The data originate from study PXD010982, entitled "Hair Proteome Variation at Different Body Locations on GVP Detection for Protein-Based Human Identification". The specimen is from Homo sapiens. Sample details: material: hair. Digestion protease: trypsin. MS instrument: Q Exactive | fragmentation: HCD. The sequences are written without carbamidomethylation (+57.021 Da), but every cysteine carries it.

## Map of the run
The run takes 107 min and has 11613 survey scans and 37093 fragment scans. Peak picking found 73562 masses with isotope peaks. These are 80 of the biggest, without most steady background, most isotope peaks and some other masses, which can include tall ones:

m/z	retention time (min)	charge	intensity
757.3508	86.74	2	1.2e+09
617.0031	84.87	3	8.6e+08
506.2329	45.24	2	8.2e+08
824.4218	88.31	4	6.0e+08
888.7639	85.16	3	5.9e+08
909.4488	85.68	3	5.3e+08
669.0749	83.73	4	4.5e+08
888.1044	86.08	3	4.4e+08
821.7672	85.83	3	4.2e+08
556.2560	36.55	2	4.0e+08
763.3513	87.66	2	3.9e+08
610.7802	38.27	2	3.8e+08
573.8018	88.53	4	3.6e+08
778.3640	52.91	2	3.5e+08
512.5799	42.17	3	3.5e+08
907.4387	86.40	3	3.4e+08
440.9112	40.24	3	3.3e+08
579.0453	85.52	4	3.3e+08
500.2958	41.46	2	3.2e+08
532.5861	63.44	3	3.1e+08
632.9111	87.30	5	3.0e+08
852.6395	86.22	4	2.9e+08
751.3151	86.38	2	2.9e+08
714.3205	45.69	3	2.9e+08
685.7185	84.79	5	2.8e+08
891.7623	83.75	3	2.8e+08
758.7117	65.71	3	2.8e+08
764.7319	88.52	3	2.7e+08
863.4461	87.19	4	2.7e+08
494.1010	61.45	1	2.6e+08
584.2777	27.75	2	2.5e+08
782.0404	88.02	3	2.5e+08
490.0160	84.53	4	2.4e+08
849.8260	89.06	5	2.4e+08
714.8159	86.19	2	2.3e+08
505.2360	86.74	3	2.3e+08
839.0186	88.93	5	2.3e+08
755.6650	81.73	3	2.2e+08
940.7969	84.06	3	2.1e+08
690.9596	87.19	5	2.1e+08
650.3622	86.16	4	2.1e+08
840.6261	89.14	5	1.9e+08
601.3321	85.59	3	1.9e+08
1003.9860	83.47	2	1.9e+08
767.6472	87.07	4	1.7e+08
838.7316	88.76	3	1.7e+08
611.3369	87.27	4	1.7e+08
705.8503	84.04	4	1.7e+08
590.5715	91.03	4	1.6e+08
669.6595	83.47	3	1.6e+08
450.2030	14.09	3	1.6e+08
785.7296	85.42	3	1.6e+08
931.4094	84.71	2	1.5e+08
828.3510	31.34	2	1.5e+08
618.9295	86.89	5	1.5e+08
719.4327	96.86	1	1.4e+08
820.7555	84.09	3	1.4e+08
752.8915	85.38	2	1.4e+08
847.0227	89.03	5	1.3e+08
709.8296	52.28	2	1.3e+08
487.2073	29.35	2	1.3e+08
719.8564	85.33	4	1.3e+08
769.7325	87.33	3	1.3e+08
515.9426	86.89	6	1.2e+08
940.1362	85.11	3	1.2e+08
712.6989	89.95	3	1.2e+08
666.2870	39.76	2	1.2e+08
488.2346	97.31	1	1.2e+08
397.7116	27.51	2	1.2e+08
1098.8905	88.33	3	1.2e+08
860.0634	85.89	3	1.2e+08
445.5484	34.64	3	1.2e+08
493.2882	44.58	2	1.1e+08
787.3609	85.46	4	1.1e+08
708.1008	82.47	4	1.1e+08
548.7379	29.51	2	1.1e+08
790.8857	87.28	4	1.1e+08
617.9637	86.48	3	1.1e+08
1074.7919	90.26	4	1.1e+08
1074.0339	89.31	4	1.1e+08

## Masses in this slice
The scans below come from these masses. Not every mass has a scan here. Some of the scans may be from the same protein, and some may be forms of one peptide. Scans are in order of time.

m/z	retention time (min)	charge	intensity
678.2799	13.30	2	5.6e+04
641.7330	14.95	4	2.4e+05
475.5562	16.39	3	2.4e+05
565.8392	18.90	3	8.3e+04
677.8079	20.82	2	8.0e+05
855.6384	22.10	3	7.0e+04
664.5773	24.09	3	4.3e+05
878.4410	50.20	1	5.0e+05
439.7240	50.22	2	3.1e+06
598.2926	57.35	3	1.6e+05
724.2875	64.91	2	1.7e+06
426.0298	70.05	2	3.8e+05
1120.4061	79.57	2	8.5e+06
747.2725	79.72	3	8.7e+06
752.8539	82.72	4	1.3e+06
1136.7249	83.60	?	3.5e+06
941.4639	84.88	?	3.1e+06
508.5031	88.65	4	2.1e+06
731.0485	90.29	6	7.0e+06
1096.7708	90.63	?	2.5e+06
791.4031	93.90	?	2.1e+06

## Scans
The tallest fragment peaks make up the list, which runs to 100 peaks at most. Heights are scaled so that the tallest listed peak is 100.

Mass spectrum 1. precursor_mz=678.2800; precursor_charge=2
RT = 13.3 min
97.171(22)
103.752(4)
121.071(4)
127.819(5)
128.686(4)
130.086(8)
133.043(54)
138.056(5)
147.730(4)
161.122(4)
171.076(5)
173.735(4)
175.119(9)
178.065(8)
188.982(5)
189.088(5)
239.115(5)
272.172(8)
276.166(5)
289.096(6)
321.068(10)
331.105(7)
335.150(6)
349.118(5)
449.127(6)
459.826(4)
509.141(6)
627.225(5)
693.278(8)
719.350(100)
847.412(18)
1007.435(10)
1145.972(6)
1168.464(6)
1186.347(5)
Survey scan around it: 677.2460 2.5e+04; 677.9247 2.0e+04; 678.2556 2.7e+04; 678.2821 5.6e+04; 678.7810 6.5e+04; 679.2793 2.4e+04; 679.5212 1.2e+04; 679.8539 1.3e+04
Peaks accounted for: 133.04 is immonium C(cam); 171.08 is b2-H2O; 175.12 is y1; 189.09 is b2; 276.17 is y2; 289.10 is int(CQ); 321.07 is int(CC); 331.11 is b3-H2O; 349.12 is b3; 449.13 is int(CCQ); 509.14 is b4; 719.35 is y6; 847.41 is y7; 1007.44 is y8
Peptide: STCCQPSCVTR 99%
Source protein: Keratin-associated protein 9-1 (KRTAP9-1, A8MXZ3) (or a close relative)

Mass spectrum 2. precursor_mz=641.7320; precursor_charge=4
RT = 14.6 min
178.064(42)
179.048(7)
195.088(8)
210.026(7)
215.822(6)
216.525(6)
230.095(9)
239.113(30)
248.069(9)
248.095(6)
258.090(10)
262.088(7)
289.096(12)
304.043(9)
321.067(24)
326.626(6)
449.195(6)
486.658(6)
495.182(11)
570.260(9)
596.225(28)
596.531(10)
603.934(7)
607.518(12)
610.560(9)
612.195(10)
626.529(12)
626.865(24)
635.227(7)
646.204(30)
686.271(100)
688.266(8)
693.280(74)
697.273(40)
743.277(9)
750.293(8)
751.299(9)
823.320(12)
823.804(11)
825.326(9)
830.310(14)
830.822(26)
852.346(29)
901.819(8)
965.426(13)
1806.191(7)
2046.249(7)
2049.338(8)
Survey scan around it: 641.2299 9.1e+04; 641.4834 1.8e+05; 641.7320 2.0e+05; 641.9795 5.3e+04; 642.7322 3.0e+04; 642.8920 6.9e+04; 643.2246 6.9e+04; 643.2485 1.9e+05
Peaks accounted for: 239.11 is b2; 248.10 is y3²⁺; 495.18 is y3; 596.23 is y4; 646.20 is b5; 686.27 is y10²⁺; 697.27 is y5; 750.29 is y11²⁺; 830.31 is y12²⁺; 901.82 is y13-NH3²⁺
Peptide: THCCSPCCQPTCCRTTCCR picked at isotope +2 90%
Source protein: Keratin-associated protein 9-9 (KRTAP9-9, Q9BYP9) (or a close relative)

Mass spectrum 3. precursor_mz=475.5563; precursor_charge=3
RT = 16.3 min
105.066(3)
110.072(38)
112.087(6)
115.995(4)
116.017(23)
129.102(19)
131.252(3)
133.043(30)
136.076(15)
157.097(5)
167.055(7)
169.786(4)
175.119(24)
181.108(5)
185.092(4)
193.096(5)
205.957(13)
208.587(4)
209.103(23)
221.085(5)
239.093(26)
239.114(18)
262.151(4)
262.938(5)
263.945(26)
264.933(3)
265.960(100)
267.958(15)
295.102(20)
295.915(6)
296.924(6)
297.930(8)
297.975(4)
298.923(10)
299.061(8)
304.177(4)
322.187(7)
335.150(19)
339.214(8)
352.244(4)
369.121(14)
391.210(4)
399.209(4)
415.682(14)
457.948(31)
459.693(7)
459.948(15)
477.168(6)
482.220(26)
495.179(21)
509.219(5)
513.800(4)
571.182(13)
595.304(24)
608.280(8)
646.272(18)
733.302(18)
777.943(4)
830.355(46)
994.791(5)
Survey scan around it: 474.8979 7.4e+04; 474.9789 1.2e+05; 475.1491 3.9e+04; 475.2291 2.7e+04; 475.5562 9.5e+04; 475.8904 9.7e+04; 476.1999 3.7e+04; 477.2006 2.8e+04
Peaks accounted for: 110.07 is immonium H; 112.09 is immonium R-NH3; 133.04 is immonium C(cam); 175.12 is y1; 181.11 is a2; 209.10 is b2; 262.15 is y2; 304.18 is b3-H2O; 322.19 is b3; 399.21 is y3; 415.68 is y7²⁺; 482.22 is b4; 595.30 is b5; 646.27 is y5; 733.30 is y6; 830.36 is y7
Peptide: HALCLPSSCHSR 99%
Source protein: Keratin-associated protein 29-1 (KRTAP29-1, A8MX34) (or a close relative)

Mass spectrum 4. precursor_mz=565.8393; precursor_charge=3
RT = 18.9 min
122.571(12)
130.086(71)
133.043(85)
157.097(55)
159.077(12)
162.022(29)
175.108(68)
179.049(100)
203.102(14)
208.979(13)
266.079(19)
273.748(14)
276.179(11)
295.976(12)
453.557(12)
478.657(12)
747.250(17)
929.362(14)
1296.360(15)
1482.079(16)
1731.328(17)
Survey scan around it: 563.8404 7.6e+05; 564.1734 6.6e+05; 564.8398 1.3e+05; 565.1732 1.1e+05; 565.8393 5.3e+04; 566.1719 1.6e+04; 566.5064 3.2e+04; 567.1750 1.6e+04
Peaks accounted for: none
Peptide: unidentified

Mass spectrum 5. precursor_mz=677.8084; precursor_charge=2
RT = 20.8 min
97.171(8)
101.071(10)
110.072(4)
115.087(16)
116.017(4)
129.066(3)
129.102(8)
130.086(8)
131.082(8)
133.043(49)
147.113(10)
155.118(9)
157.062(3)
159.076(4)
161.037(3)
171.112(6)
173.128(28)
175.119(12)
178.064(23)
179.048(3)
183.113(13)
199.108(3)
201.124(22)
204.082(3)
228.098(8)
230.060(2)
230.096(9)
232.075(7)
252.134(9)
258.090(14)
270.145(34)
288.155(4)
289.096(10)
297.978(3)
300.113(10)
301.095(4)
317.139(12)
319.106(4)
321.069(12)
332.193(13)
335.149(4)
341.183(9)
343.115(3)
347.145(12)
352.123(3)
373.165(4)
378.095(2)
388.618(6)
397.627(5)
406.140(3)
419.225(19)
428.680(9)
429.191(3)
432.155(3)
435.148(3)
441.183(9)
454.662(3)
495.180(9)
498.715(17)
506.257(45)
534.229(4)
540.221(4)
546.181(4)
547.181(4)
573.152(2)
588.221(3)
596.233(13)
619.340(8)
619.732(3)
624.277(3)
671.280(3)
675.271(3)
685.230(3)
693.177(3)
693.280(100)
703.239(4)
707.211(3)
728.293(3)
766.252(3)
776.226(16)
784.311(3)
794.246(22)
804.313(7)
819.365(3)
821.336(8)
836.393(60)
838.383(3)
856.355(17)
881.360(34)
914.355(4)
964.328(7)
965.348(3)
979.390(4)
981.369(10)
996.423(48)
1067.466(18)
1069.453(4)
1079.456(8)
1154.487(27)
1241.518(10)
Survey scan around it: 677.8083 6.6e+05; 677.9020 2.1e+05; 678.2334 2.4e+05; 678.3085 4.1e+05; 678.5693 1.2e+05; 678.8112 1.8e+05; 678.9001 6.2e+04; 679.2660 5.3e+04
Peaks accounted for: 101.07 is immonium Q; 129.10 is y1-H2O; 130.09 is y1-NH3; 133.04 is immonium C(cam); 147.11 is y1; 173.13 is a2; 183.11 is b2-H2O; 201.12 is b2; 270.15 is b3-H2O; 288.16 is b3; 301.10 is int(SAC-H2O); 319.11 is int(SAC); 332.19 is y3; 341.18 is b4-H2O; 406.14 is int(SSAC); 419.23 is y4; 498.72 is y9²⁺; 506.26 is y5; 534.23 is y10²⁺; 619.34 is y6; 819.37 is y8-NH3; 836.39 is y8; 979.39 is y9-NH3; 996.42 is y9; 1067.47 is y10; 1154.49 is y11; 1241.52 is y12
Peptide: LSSACCGLSSGQK 99%
Source protein: Keratin-associated protein 10-3 (KRTAP10-3, P60369) (or a close relative)

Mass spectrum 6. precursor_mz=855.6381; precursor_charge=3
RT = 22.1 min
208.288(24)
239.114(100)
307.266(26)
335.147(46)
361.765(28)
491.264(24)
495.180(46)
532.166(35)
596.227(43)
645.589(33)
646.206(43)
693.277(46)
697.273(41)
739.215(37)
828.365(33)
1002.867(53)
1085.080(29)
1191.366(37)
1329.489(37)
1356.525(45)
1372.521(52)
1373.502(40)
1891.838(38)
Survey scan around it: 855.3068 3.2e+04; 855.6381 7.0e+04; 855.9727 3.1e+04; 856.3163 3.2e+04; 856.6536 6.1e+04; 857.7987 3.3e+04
Peaks accounted for: 239.11 is b2; 335.15 is y2; 495.18 is y3; 532.17 is b8²⁺; 596.23 is y4; 646.21 is b5; 697.27 is y5; 1002.87 is y15²⁺
Peptide: THCCSPCCQ[Deamidated]PTCCRTTCCR picked at isotope +2 85% / other 15%
Source protein: Keratin-associated protein 9-9 (KRTAP9-9, Q9BYP9) (or a close relative)

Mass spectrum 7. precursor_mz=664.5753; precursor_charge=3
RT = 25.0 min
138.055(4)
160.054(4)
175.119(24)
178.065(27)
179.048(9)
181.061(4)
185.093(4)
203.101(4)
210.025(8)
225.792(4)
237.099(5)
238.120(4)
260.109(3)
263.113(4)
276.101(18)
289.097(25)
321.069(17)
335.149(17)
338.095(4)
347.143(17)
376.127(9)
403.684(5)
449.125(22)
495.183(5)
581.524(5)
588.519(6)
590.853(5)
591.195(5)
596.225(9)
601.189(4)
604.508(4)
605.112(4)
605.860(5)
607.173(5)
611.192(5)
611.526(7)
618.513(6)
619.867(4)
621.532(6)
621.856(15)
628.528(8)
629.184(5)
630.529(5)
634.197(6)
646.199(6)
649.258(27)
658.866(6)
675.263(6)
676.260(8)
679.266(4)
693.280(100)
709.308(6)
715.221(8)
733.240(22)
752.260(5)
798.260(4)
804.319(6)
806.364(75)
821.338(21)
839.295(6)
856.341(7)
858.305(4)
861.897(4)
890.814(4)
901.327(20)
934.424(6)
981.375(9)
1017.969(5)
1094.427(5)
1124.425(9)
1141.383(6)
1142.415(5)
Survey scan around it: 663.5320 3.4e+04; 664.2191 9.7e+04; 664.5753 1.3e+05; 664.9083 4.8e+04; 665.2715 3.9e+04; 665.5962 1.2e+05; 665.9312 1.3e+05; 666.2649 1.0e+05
Peaks accounted for: 175.12 is y1; 335.15 is y2; 347.14 is y5²⁺; 376.13 is b3; 449.13 is int(QCC); 495.18 is y3; 596.23 is y4; 646.20 is b5-H2O; 675.26 is y5-H2O; 676.26 is y5-NH3; 693.28 is y5; 733.24 is b6-H2O; 804.32 is y6-NH3; 821.34 is y6; 981.38 is y7; 1141.38 is y8
Peptide: SQCCQSVCCQPTCCR picked at isotope +1 70% / TTCCQ[Deamidated]PTCCQPTCCR picked at isotope +1 10% / TTCCQPTCCQPTCCR picked at isotope +2 5%

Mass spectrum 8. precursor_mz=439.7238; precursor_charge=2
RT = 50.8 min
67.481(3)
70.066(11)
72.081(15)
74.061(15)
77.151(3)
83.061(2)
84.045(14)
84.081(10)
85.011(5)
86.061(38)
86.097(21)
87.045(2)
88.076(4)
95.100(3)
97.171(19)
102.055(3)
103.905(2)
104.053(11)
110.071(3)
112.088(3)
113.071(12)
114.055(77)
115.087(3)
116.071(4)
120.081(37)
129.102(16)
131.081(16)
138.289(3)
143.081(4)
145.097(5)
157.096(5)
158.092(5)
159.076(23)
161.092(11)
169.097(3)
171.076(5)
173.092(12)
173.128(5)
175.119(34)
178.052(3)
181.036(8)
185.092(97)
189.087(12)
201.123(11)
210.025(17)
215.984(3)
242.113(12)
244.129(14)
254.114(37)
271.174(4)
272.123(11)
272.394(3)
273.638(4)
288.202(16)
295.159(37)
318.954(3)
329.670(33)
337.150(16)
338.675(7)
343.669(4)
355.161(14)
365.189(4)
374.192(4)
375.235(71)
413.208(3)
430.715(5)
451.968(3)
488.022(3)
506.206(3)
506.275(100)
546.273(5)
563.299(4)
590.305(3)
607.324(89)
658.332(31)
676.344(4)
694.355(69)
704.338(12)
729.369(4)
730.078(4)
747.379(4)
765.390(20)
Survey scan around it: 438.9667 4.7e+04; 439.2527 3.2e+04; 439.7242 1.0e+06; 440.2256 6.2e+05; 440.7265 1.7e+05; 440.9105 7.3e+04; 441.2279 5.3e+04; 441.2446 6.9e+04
Peaks accounted for: 74.06 is immonium T; 86.06 is a1; 86.10 is immonium L/I; 104.05 is immonium M; 112.09 is immonium R-NH3; 114.06 is b1; 131.08 is int(AS-CO); 157.10 is a2; 158.09 is y1-NH3; 159.08 is int(AS); 161.09 is int(ST-CO); 171.08 is int(ST-H2O); 173.13 is int(SI-CO); 175.12 is y1; 185.09 is b2; 189.09 is int(ST); 201.12 is int(SI); 244.13 is a3; 254.11 is b3-H2O; 271.17 is y2-NH3; 272.12 is b3; 288.20 is y2; 295.16 is y5-H2O²⁺; 338.68 is y6-H2O²⁺; 355.16 is b4-H2O; 374.19 is y7-H2O²⁺; 375.24 is y3; 430.72 is precursor-H2O²⁺; 506.28 is y4; 607.32 is y5; 676.34 is y6-H2O; 694.36 is y6; 747.38 is y7-H2O; 765.39 is y7
Peptide: [Acetyl]-AASTMSIR 99%
Source protein: Keratin-associated protein 10-9 (KRTAP10-9, P60411) (or a close relative)

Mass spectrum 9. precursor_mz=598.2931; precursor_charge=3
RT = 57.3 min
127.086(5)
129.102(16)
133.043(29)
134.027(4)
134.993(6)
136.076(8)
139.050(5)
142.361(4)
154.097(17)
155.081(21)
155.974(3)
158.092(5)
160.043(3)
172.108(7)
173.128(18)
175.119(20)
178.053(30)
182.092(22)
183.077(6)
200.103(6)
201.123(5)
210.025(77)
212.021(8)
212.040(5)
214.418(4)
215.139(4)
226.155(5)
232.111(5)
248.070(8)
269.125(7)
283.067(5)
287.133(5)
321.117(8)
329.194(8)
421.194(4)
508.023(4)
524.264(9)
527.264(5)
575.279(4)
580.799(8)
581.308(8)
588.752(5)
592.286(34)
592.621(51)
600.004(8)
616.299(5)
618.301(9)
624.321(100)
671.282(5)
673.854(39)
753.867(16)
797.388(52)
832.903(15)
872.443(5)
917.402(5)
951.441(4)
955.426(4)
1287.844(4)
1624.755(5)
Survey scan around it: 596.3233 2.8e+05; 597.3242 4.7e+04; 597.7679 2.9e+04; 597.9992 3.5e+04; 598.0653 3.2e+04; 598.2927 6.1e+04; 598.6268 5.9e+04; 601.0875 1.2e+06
Peaks accounted for: 133.04 is immonium C(cam); 158.09 is y1-NH3; 172.11 is a2; 173.13 is int(SL-CO); 175.12 is y1; 182.09 is b2-H2O; 183.08 is b2-NH3; 200.10 is b2; 201.12 is int(SL); 248.07 is int(SC); 269.13 is b3-H2O; 287.13 is b3; 524.26 is y8²⁺; 580.80 is y9²⁺; 592.29 is precursor-H2O³⁺; 592.62 is precursor-NH3³⁺; 618.30 is y5; 624.32 is y10²⁺; 673.85 is y11²⁺; 753.87 is y12²⁺; 797.39 is y13²⁺; 832.90 is y14²⁺; 917.40 is y7-NH3
Peptide: QASCVSLLCRPVCSR 99%
Source protein: Keratin-associated protein 10-9 (KRTAP10-9, P60411) (or a close relative)

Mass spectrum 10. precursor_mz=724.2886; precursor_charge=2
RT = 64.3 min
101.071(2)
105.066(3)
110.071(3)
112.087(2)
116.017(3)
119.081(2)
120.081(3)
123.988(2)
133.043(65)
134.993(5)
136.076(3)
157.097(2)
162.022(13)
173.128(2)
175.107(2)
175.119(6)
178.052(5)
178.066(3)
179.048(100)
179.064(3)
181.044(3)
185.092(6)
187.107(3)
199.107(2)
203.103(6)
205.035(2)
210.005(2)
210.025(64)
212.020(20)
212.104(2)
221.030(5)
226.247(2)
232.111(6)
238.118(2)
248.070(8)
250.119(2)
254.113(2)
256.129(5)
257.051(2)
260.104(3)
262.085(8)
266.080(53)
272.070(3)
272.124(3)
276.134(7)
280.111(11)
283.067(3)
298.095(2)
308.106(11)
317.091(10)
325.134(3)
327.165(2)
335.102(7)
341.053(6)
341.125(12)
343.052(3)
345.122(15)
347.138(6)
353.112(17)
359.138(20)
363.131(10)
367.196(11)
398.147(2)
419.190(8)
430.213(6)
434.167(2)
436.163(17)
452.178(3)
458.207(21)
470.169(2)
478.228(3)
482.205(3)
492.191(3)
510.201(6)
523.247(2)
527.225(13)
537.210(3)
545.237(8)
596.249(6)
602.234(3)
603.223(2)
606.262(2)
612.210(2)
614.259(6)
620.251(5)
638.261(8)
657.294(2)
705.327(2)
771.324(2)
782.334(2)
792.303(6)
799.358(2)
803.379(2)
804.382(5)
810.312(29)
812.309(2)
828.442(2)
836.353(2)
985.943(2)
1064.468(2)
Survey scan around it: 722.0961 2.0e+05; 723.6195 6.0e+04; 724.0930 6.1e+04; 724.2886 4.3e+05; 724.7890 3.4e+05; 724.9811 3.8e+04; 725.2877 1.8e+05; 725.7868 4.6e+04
Peaks accounted for: 101.07 is immonium Q; 120.08 is immonium F; 133.04 is immonium C(cam); 175.11 is a2; 179.05 is y1; 185.09 is b2-H2O; 203.10 is b2; 248.07 is y2-H2O; 266.08 is y2; 327.17 is int(QPT); 335.10 is y3-H2O; 341.13 is int(PTC-H2O); 345.12 is b3-H2O; 347.14 is int(CVS); 353.11 is y3; 359.14 is int(PTC); 363.13 is b3; 434.17 is y4-H2O; 436.16 is int(CFQ); 452.18 is y4; 458.21 is int(PTCV); 482.21 is a4; 492.19 is b4-H2O; 510.20 is b4; 537.21 is int(TCFQ); 545.24 is int(PTCVS); 612.21 is y5; 620.25 is b5-H2O; 638.26 is b5; 792.30 is y7-H2O; 810.31 is y7; 836.35 is b7
Peptide: TTCFQPTCVSSC 99%
Source protein: Keratin-associated protein 9-9 (KRTAP9-9, Q9BYP9) (or a close relative)

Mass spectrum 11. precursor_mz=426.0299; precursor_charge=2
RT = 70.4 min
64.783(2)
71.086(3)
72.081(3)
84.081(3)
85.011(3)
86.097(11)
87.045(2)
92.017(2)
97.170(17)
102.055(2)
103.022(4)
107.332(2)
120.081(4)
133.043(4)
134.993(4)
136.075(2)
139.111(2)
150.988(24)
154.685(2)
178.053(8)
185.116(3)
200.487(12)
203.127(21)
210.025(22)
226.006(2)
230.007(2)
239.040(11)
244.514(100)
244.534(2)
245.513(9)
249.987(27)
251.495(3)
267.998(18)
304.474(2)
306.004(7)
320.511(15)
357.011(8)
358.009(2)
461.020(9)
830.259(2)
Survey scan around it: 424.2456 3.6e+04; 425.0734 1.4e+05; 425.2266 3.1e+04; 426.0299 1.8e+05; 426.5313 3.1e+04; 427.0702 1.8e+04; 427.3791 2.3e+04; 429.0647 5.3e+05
Peaks accounted for: none
Peptide: no reliable match

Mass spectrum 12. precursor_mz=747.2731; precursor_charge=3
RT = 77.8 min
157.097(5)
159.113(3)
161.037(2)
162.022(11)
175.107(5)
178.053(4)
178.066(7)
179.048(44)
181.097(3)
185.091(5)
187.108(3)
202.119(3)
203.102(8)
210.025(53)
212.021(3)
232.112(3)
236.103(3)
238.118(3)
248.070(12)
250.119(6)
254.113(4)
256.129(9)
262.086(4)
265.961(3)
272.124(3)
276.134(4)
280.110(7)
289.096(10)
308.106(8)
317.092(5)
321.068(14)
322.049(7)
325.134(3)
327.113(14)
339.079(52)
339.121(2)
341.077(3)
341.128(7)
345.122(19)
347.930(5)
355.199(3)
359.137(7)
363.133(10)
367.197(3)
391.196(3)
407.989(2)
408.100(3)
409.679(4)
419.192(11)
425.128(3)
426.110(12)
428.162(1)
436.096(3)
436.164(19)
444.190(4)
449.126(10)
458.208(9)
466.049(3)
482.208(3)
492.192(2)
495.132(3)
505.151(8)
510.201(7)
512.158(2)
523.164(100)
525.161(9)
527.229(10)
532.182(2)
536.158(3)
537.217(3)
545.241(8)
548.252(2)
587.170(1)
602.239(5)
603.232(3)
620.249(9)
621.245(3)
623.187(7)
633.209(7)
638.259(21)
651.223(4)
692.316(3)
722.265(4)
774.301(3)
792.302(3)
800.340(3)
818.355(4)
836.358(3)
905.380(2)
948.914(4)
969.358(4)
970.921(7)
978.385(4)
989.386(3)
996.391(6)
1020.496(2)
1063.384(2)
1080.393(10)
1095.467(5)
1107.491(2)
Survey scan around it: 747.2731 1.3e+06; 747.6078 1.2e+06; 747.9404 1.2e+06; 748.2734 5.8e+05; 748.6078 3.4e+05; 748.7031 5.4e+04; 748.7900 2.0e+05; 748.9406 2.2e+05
Compared with scan 10, this peptide measures about 792.23 Da heavier. Shared peaks include scan 10's b2, b3, b4, b5, b7 and y1.
Peaks accounted for: 159.11 is int(VS-CO); 161.04 is y1-H2O; 175.11 is a2; 179.05 is y1; 185.09 is b2-H2O; 187.11 is int(VS); 203.10 is b2; 248.07 is int(SC); 262.09 is int(TC); 276.13 is int(FQ); 280.11 is int(CF-CO); 289.10 is int(CQ); 308.11 is int(CF); 321.07 is y2-H2O; 339.08 is y2; 341.13 is int(PTC-H2O); 345.12 is b3-H2O; 359.14 is int(PTC); 363.13 is b3; 408.10 is y3-H2O; 426.11 is y3; 436.16 is int(CFQ); 449.13 is int(CCQ); 458.21 is int(PTCV); 482.21 is a4; 492.19 is b4-H2O; 495.13 is int(SSCC); 505.15 is y4-H2O; 510.20 is b4; 523.16 is y4; 536.16 is int(SCCQ); 545.24 is int(PTCVS); 620.25 is b5-H2O; 633.21 is y5-H2O; 638.26 is b5; 651.22 is y5; 818.36 is b7-H2O; 836.36 is b7; 978.39 is b8-H2O; 996.39 is b8; 1095.47 is b9
Peptide: TTCFQPTCVSSCCQPSCC 99%
Source protein: Keratin-associated protein 9-9 (KRTAP9-9, Q9BYP9) (or a close relative)

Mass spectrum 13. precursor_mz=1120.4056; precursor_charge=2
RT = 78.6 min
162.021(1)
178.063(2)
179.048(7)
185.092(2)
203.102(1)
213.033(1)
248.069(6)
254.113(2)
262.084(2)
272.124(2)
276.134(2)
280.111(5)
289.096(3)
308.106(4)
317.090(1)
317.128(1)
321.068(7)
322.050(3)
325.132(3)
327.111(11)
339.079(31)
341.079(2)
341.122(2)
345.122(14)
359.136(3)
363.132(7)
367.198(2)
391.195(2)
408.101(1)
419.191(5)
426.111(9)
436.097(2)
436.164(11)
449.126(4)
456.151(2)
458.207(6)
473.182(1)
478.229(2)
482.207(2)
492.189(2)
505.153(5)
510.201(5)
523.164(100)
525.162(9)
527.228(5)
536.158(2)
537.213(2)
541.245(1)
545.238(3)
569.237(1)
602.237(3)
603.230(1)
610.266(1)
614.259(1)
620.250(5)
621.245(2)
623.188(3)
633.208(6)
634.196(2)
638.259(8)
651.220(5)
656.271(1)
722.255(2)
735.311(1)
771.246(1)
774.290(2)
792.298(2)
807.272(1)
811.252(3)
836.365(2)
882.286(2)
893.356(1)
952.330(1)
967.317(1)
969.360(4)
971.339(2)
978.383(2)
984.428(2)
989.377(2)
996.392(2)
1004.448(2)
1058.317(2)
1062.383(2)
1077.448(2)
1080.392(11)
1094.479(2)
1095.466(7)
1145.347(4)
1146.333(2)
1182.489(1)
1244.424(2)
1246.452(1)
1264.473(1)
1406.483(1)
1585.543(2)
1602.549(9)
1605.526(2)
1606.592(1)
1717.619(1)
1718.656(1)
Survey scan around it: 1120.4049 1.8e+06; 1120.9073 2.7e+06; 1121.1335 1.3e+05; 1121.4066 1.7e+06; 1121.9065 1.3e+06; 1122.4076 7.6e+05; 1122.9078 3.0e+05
Same neutral mass as scan 12, in a different charge state. Recurring here: scan 12's b7, b8, b9, y1, y2, y3, y4 and y5.
Peaks accounted for: 179.05 is y1; 185.09 is b2-H2O; 203.10 is b2; 248.07 is int(SC); 262.08 is int(TC); 276.13 is int(FQ); 280.11 is int(CF-CO); 289.10 is int(CQ); 308.11 is int(CF); 321.07 is y2-H2O; 339.08 is y2; 345.12 is b3-H2O; 359.14 is int(PTC); 363.13 is b3; 408.10 is y3-H2O; 426.11 is y3; 436.16 is int(CFQ); 449.13 is int(CCQ); 458.21 is int(PTCV); 473.18 is int(CQPS); 482.21 is a4; 492.19 is b4-H2O; 505.15 is y4-H2O; 510.20 is b4; 523.16 is y4; 536.16 is int(SCCQ); 537.21 is int(TCFQ); 545.24 is int(PTCVS); 610.27 is a5; 620.25 is b5-H2O; 633.21 is y5-H2O; 634.20 is y5-NH3; 638.26 is b5; 651.22 is y5; 735.31 is b6; 811.25 is y6; 836.37 is b7; 978.38 is b8-H2O; 996.39 is b8; 1058.32 is y8; 1077.45 is b9-H2O; 1095.47 is b9; 1145.35 is y9; 1182.49 is b10; 1244.42 is y10; 1602.55 is y13
Peptide: TTCFQPTCVSSCCQPSCC 99%
Source protein: Keratin-associated protein 9-9 (KRTAP9-9, Q9BYP9) (or a close relative)

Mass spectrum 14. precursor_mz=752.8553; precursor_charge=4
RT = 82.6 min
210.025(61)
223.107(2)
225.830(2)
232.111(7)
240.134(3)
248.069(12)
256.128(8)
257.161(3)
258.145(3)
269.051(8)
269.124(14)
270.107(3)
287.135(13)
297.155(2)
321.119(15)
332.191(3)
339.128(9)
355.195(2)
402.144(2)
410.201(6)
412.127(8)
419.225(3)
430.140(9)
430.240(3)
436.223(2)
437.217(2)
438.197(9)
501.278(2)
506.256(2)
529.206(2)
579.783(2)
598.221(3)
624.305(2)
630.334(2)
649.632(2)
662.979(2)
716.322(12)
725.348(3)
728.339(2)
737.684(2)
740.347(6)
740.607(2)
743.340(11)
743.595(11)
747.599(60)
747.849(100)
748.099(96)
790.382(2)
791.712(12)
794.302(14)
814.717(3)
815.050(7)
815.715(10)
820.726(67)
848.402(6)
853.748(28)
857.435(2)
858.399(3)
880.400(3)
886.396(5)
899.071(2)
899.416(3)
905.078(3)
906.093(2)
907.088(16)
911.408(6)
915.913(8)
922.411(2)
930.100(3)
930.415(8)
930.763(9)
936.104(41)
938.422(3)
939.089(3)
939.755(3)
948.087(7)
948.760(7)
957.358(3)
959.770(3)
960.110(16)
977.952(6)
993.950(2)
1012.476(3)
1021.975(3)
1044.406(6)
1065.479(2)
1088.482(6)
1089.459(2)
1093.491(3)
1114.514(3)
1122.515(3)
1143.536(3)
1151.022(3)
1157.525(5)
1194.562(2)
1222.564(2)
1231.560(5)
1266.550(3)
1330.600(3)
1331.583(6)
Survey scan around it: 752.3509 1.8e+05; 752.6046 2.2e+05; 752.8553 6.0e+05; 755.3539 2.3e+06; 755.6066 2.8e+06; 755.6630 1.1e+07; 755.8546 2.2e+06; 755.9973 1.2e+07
Peaks accounted for: 248.07 is int(SC); 257.16 is y2-H2O; 258.15 is y2-NH3; 269.12 is b3-H2O; 270.11 is b3-NH3; 287.14 is b3; 332.19 is y3; 419.23 is y4; 430.14 is b4-NH3; 506.26 is y5; 529.21 is b5-NH3; 662.98 is y17³⁺; 716.32 is y18³⁺; 728.34 is b7-H2O; 740.35 is y7; 747.60 is precursor-H2O⁴⁺; 747.85 is precursor-NH3⁴⁺; 748.10 is precursor-NH3⁴⁺ isotope; 791.71 is y20³⁺; 820.73 is y21³⁺; 853.75 is y22³⁺; 858.40 is y15-H2O²⁺; 886.40 is y8-NH3; 907.09 is y23³⁺; 915.91 is y16²⁺; 936.10 is y24³⁺; 959.77 is y25³⁺; 960.11 is y25³⁺ isotope; 993.95 is y17²⁺; 1065.48 is y18-NH3²⁺; 1231.56 is y11
Peptide: QASCVSLLCRPVCSRPACYSFSSGQK picked at isotope +3 99%
Source protein: Keratin-associated protein 10-9 (KRTAP10-9, P60411) (or a close relative)

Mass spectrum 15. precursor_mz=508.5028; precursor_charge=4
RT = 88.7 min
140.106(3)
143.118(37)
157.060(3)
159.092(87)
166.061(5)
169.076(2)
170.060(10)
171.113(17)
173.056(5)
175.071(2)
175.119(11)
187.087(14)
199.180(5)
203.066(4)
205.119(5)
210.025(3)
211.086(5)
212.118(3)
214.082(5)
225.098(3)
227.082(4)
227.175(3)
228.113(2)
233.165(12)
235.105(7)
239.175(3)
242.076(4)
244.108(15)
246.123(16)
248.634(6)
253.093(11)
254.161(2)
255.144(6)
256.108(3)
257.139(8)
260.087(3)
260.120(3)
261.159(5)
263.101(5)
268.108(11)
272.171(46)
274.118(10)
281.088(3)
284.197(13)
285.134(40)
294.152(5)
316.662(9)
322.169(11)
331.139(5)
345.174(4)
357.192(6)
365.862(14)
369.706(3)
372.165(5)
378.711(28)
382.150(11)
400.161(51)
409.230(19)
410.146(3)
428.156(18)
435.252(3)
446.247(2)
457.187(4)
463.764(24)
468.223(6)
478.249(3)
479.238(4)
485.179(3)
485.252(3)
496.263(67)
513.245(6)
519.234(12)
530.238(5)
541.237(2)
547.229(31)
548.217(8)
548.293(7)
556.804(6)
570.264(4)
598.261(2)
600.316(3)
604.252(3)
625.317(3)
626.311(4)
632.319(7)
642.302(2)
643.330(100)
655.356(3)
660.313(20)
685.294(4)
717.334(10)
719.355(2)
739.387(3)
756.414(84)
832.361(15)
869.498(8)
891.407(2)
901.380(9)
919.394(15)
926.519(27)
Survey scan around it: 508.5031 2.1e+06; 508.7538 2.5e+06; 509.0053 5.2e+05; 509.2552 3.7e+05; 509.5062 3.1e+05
Peaks accounted for: 143.12 is int(LG-CO); 159.09 is immonium W; 171.11 is int(LG); 173.06 is int(GD); 175.07 is int(DS-CO); 175.12 is y1; 199.18 is int(IL-CO); 203.07 is int(DS); 205.12 is y3²⁺; 225.10 is int(SH); 227.18 is int(IL); 233.17 is int(FL-CO); 235.11 is int(FS); 242.08 is int(GDS-H2O); 244.11 is int(WG); 248.63 is y4²⁺; 253.09 is int(HD); 254.16 is y2-H2O; 255.14 is y2-NH3; 257.14 is a2; 260.09 is int(GDS); 261.16 is int(FL); 263.10 is int(DF); 272.17 is y2; 274.12 is b4²⁺; 284.20 is int(GIL); 285.13 is b2; 322.17 is y5²⁺; 331.14 is int(SWG); 357.19 is int(WGI); 369.71 is y6-H2O²⁺; 372.17 is a3; 378.71 is y6²⁺; 382.15 is b3-H2O; 400.16 is b3; 409.23 is y3; 435.25 is y7²⁺; 463.76 is y8²⁺; 478.25 is y4-H2O; 479.24 is y4-NH3; 485.25 is int(LFSH); 496.26 is y4; 513.25 is int(HDFL); 519.23 is a4; 547.23 is b4; 548.29 is y9-NH3²⁺; 556.80 is y9²⁺; 600.32 is y10²⁺; 625.32 is y5-H2O; 632.32 is a5; 642.30 is b5-H2O; 643.33 is y5; 660.31 is b5; 717.33 is b6; 739.39 is y6-NH3; 756.41 is y6; 832.36 is b7; 869.50 is y7; 901.38 is b8-H2O; 919.39 is b8; 926.52 is y8
Peptide: FHDFLGDSWGILFSHPR 99%
Source protein: Peroxiredoxin-6 (PRDX6, P30041)

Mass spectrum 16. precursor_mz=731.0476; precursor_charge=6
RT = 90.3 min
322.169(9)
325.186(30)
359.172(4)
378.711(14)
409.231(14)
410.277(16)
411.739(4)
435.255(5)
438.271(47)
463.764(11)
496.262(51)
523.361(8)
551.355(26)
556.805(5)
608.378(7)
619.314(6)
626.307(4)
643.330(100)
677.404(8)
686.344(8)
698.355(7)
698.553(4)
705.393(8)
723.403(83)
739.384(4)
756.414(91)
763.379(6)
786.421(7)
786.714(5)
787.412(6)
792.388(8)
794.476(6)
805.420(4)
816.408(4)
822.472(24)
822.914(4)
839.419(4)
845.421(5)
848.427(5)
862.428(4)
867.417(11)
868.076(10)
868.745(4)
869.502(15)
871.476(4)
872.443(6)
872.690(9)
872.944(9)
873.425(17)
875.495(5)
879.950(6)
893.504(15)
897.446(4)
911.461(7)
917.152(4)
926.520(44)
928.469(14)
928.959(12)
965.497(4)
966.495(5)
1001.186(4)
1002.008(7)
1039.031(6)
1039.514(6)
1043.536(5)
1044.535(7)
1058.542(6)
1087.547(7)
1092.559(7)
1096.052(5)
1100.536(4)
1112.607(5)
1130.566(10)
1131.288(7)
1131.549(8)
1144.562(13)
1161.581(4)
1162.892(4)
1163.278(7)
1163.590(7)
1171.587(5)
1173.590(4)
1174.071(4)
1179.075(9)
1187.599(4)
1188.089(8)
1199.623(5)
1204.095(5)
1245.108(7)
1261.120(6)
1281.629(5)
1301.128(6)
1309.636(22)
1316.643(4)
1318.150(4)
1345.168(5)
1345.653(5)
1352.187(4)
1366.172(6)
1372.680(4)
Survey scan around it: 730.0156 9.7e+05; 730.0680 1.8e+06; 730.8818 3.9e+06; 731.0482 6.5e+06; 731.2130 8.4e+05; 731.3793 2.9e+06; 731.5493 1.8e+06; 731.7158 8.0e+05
Peaks accounted for: 322.17 is y5²⁺; 325.19 is b4; 359.17 is int(PNF); 378.71 is y6²⁺; 409.23 is y3; 410.28 is a5; 435.26 is y7²⁺; 438.27 is b5; 463.76 is y8²⁺; 496.26 is y4; 523.36 is a6; 551.36 is b6; 556.81 is y9²⁺; 608.38 is b7; 626.31 is y5-NH3; 643.33 is y5; 686.34 is y12²⁺; 705.39 is b8-H2O; 723.40 is b8; 739.38 is y6-NH3; 756.41 is y6; 794.48 is a9; 822.47 is b9; 869.50 is y7; 875.50 is b10-H2O; 893.50 is b10; 926.52 is y8; 1043.54 is y27³⁺; 1092.56 is y28³⁺; 1112.61 is y9; 1130.57 is y29³⁺; 1199.62 is y10
Peptide: PGGLLLGDVAPNFEANTTVGRIRFHDFLGDSWGILFSHPR picked at isotope +2 75% / PGGLLLGDVAPNFEAN[Deamidated]TTVGRIRFHDFLGDSWGILFSHPR picked at isotope +1 10% / PGGLLLGDVAPN[Deamidated]FEANTTVGRIRFHDFLGDSWGILFSHPR picked at isotope +1 10%
Deamidation and a 13C precursor both add about 1 Da.
Source protein: Peroxiredoxin-6 (PRDX6, P30041)

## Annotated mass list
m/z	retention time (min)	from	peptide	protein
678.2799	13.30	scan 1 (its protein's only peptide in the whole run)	STCCQPSCVTR	KRTAP9-1 (or a close relative) (rests on one peptide)
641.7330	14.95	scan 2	THCCSPCCQPTCCRTTCCR picked at isotope +2	KRTAP9-9 (or a close relative)
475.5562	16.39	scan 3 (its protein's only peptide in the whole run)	HALCLPSSCHSR	KRTAP29-1 (or a close relative) (rests on one peptide)
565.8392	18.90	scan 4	not assigned	-
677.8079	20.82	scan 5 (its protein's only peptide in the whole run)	LSSACCGLSSGQK	KRTAP10-3 (or a close relative) (rests on one peptide)
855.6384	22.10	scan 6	THCCSPCCQ[Deamidated]PTCCRTTCCR picked at isotope +2	KRTAP9-9 (or a close relative)
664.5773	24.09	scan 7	SQCCQSVCCQPTCCR picked at isotope +1 (uncertain)	-
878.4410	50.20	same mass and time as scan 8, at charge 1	[Acetyl]-AASTMSIR	KRTAP10-9 (or a close relative)
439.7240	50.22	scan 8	[Acetyl]-AASTMSIR	KRTAP10-9 (or a close relative)
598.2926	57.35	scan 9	QASCVSLLCRPVCSR	KRTAP10-9 (or a close relative)
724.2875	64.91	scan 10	TTCFQPTCVSSC	KRTAP9-9 (or a close relative)
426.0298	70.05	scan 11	not assigned	-
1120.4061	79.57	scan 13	TTCFQPTCVSSCCQPSCC	KRTAP9-9 (or a close relative)
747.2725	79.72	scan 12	TTCFQPTCVSSCCQPSCC	KRTAP9-9 (or a close relative)
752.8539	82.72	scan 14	QASCVSLLCRPVCSRPACYSFSSGQK picked at isotope +3	KRTAP10-9 (or a close relative)
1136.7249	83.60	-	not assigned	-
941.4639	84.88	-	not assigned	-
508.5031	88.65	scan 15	FHDFLGDSWGILFSHPR	PRDX6
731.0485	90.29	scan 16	PGGLLLGDVAPNFEANTTVGRIRFHDFLGDSWGILFSHPR picked at isotope +2 (uncertain)	PRDX6
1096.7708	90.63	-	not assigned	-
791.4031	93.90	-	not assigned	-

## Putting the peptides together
- Scans 2, 6, 10, 12 and 13: 3 peptides of Keratin-associated protein 9-9 (KRTAP9-9, Q9BYP9). These scans cover residues 2-20 and 137-154 of its 154 residues. Each could also come from a close relative.
- Scans 8, 9 and 14: 3 peptides of Keratin-associated protein 10-9 (KRTAP10-9, P60411). These scans cover residues 2-9 and 264-289 of its 292 residues.
- Scans 15 and 16: 2 peptides of Peroxiredoxin-6 (PRDX6, P30041). These scans cover residues 2-41 of its 224 residues.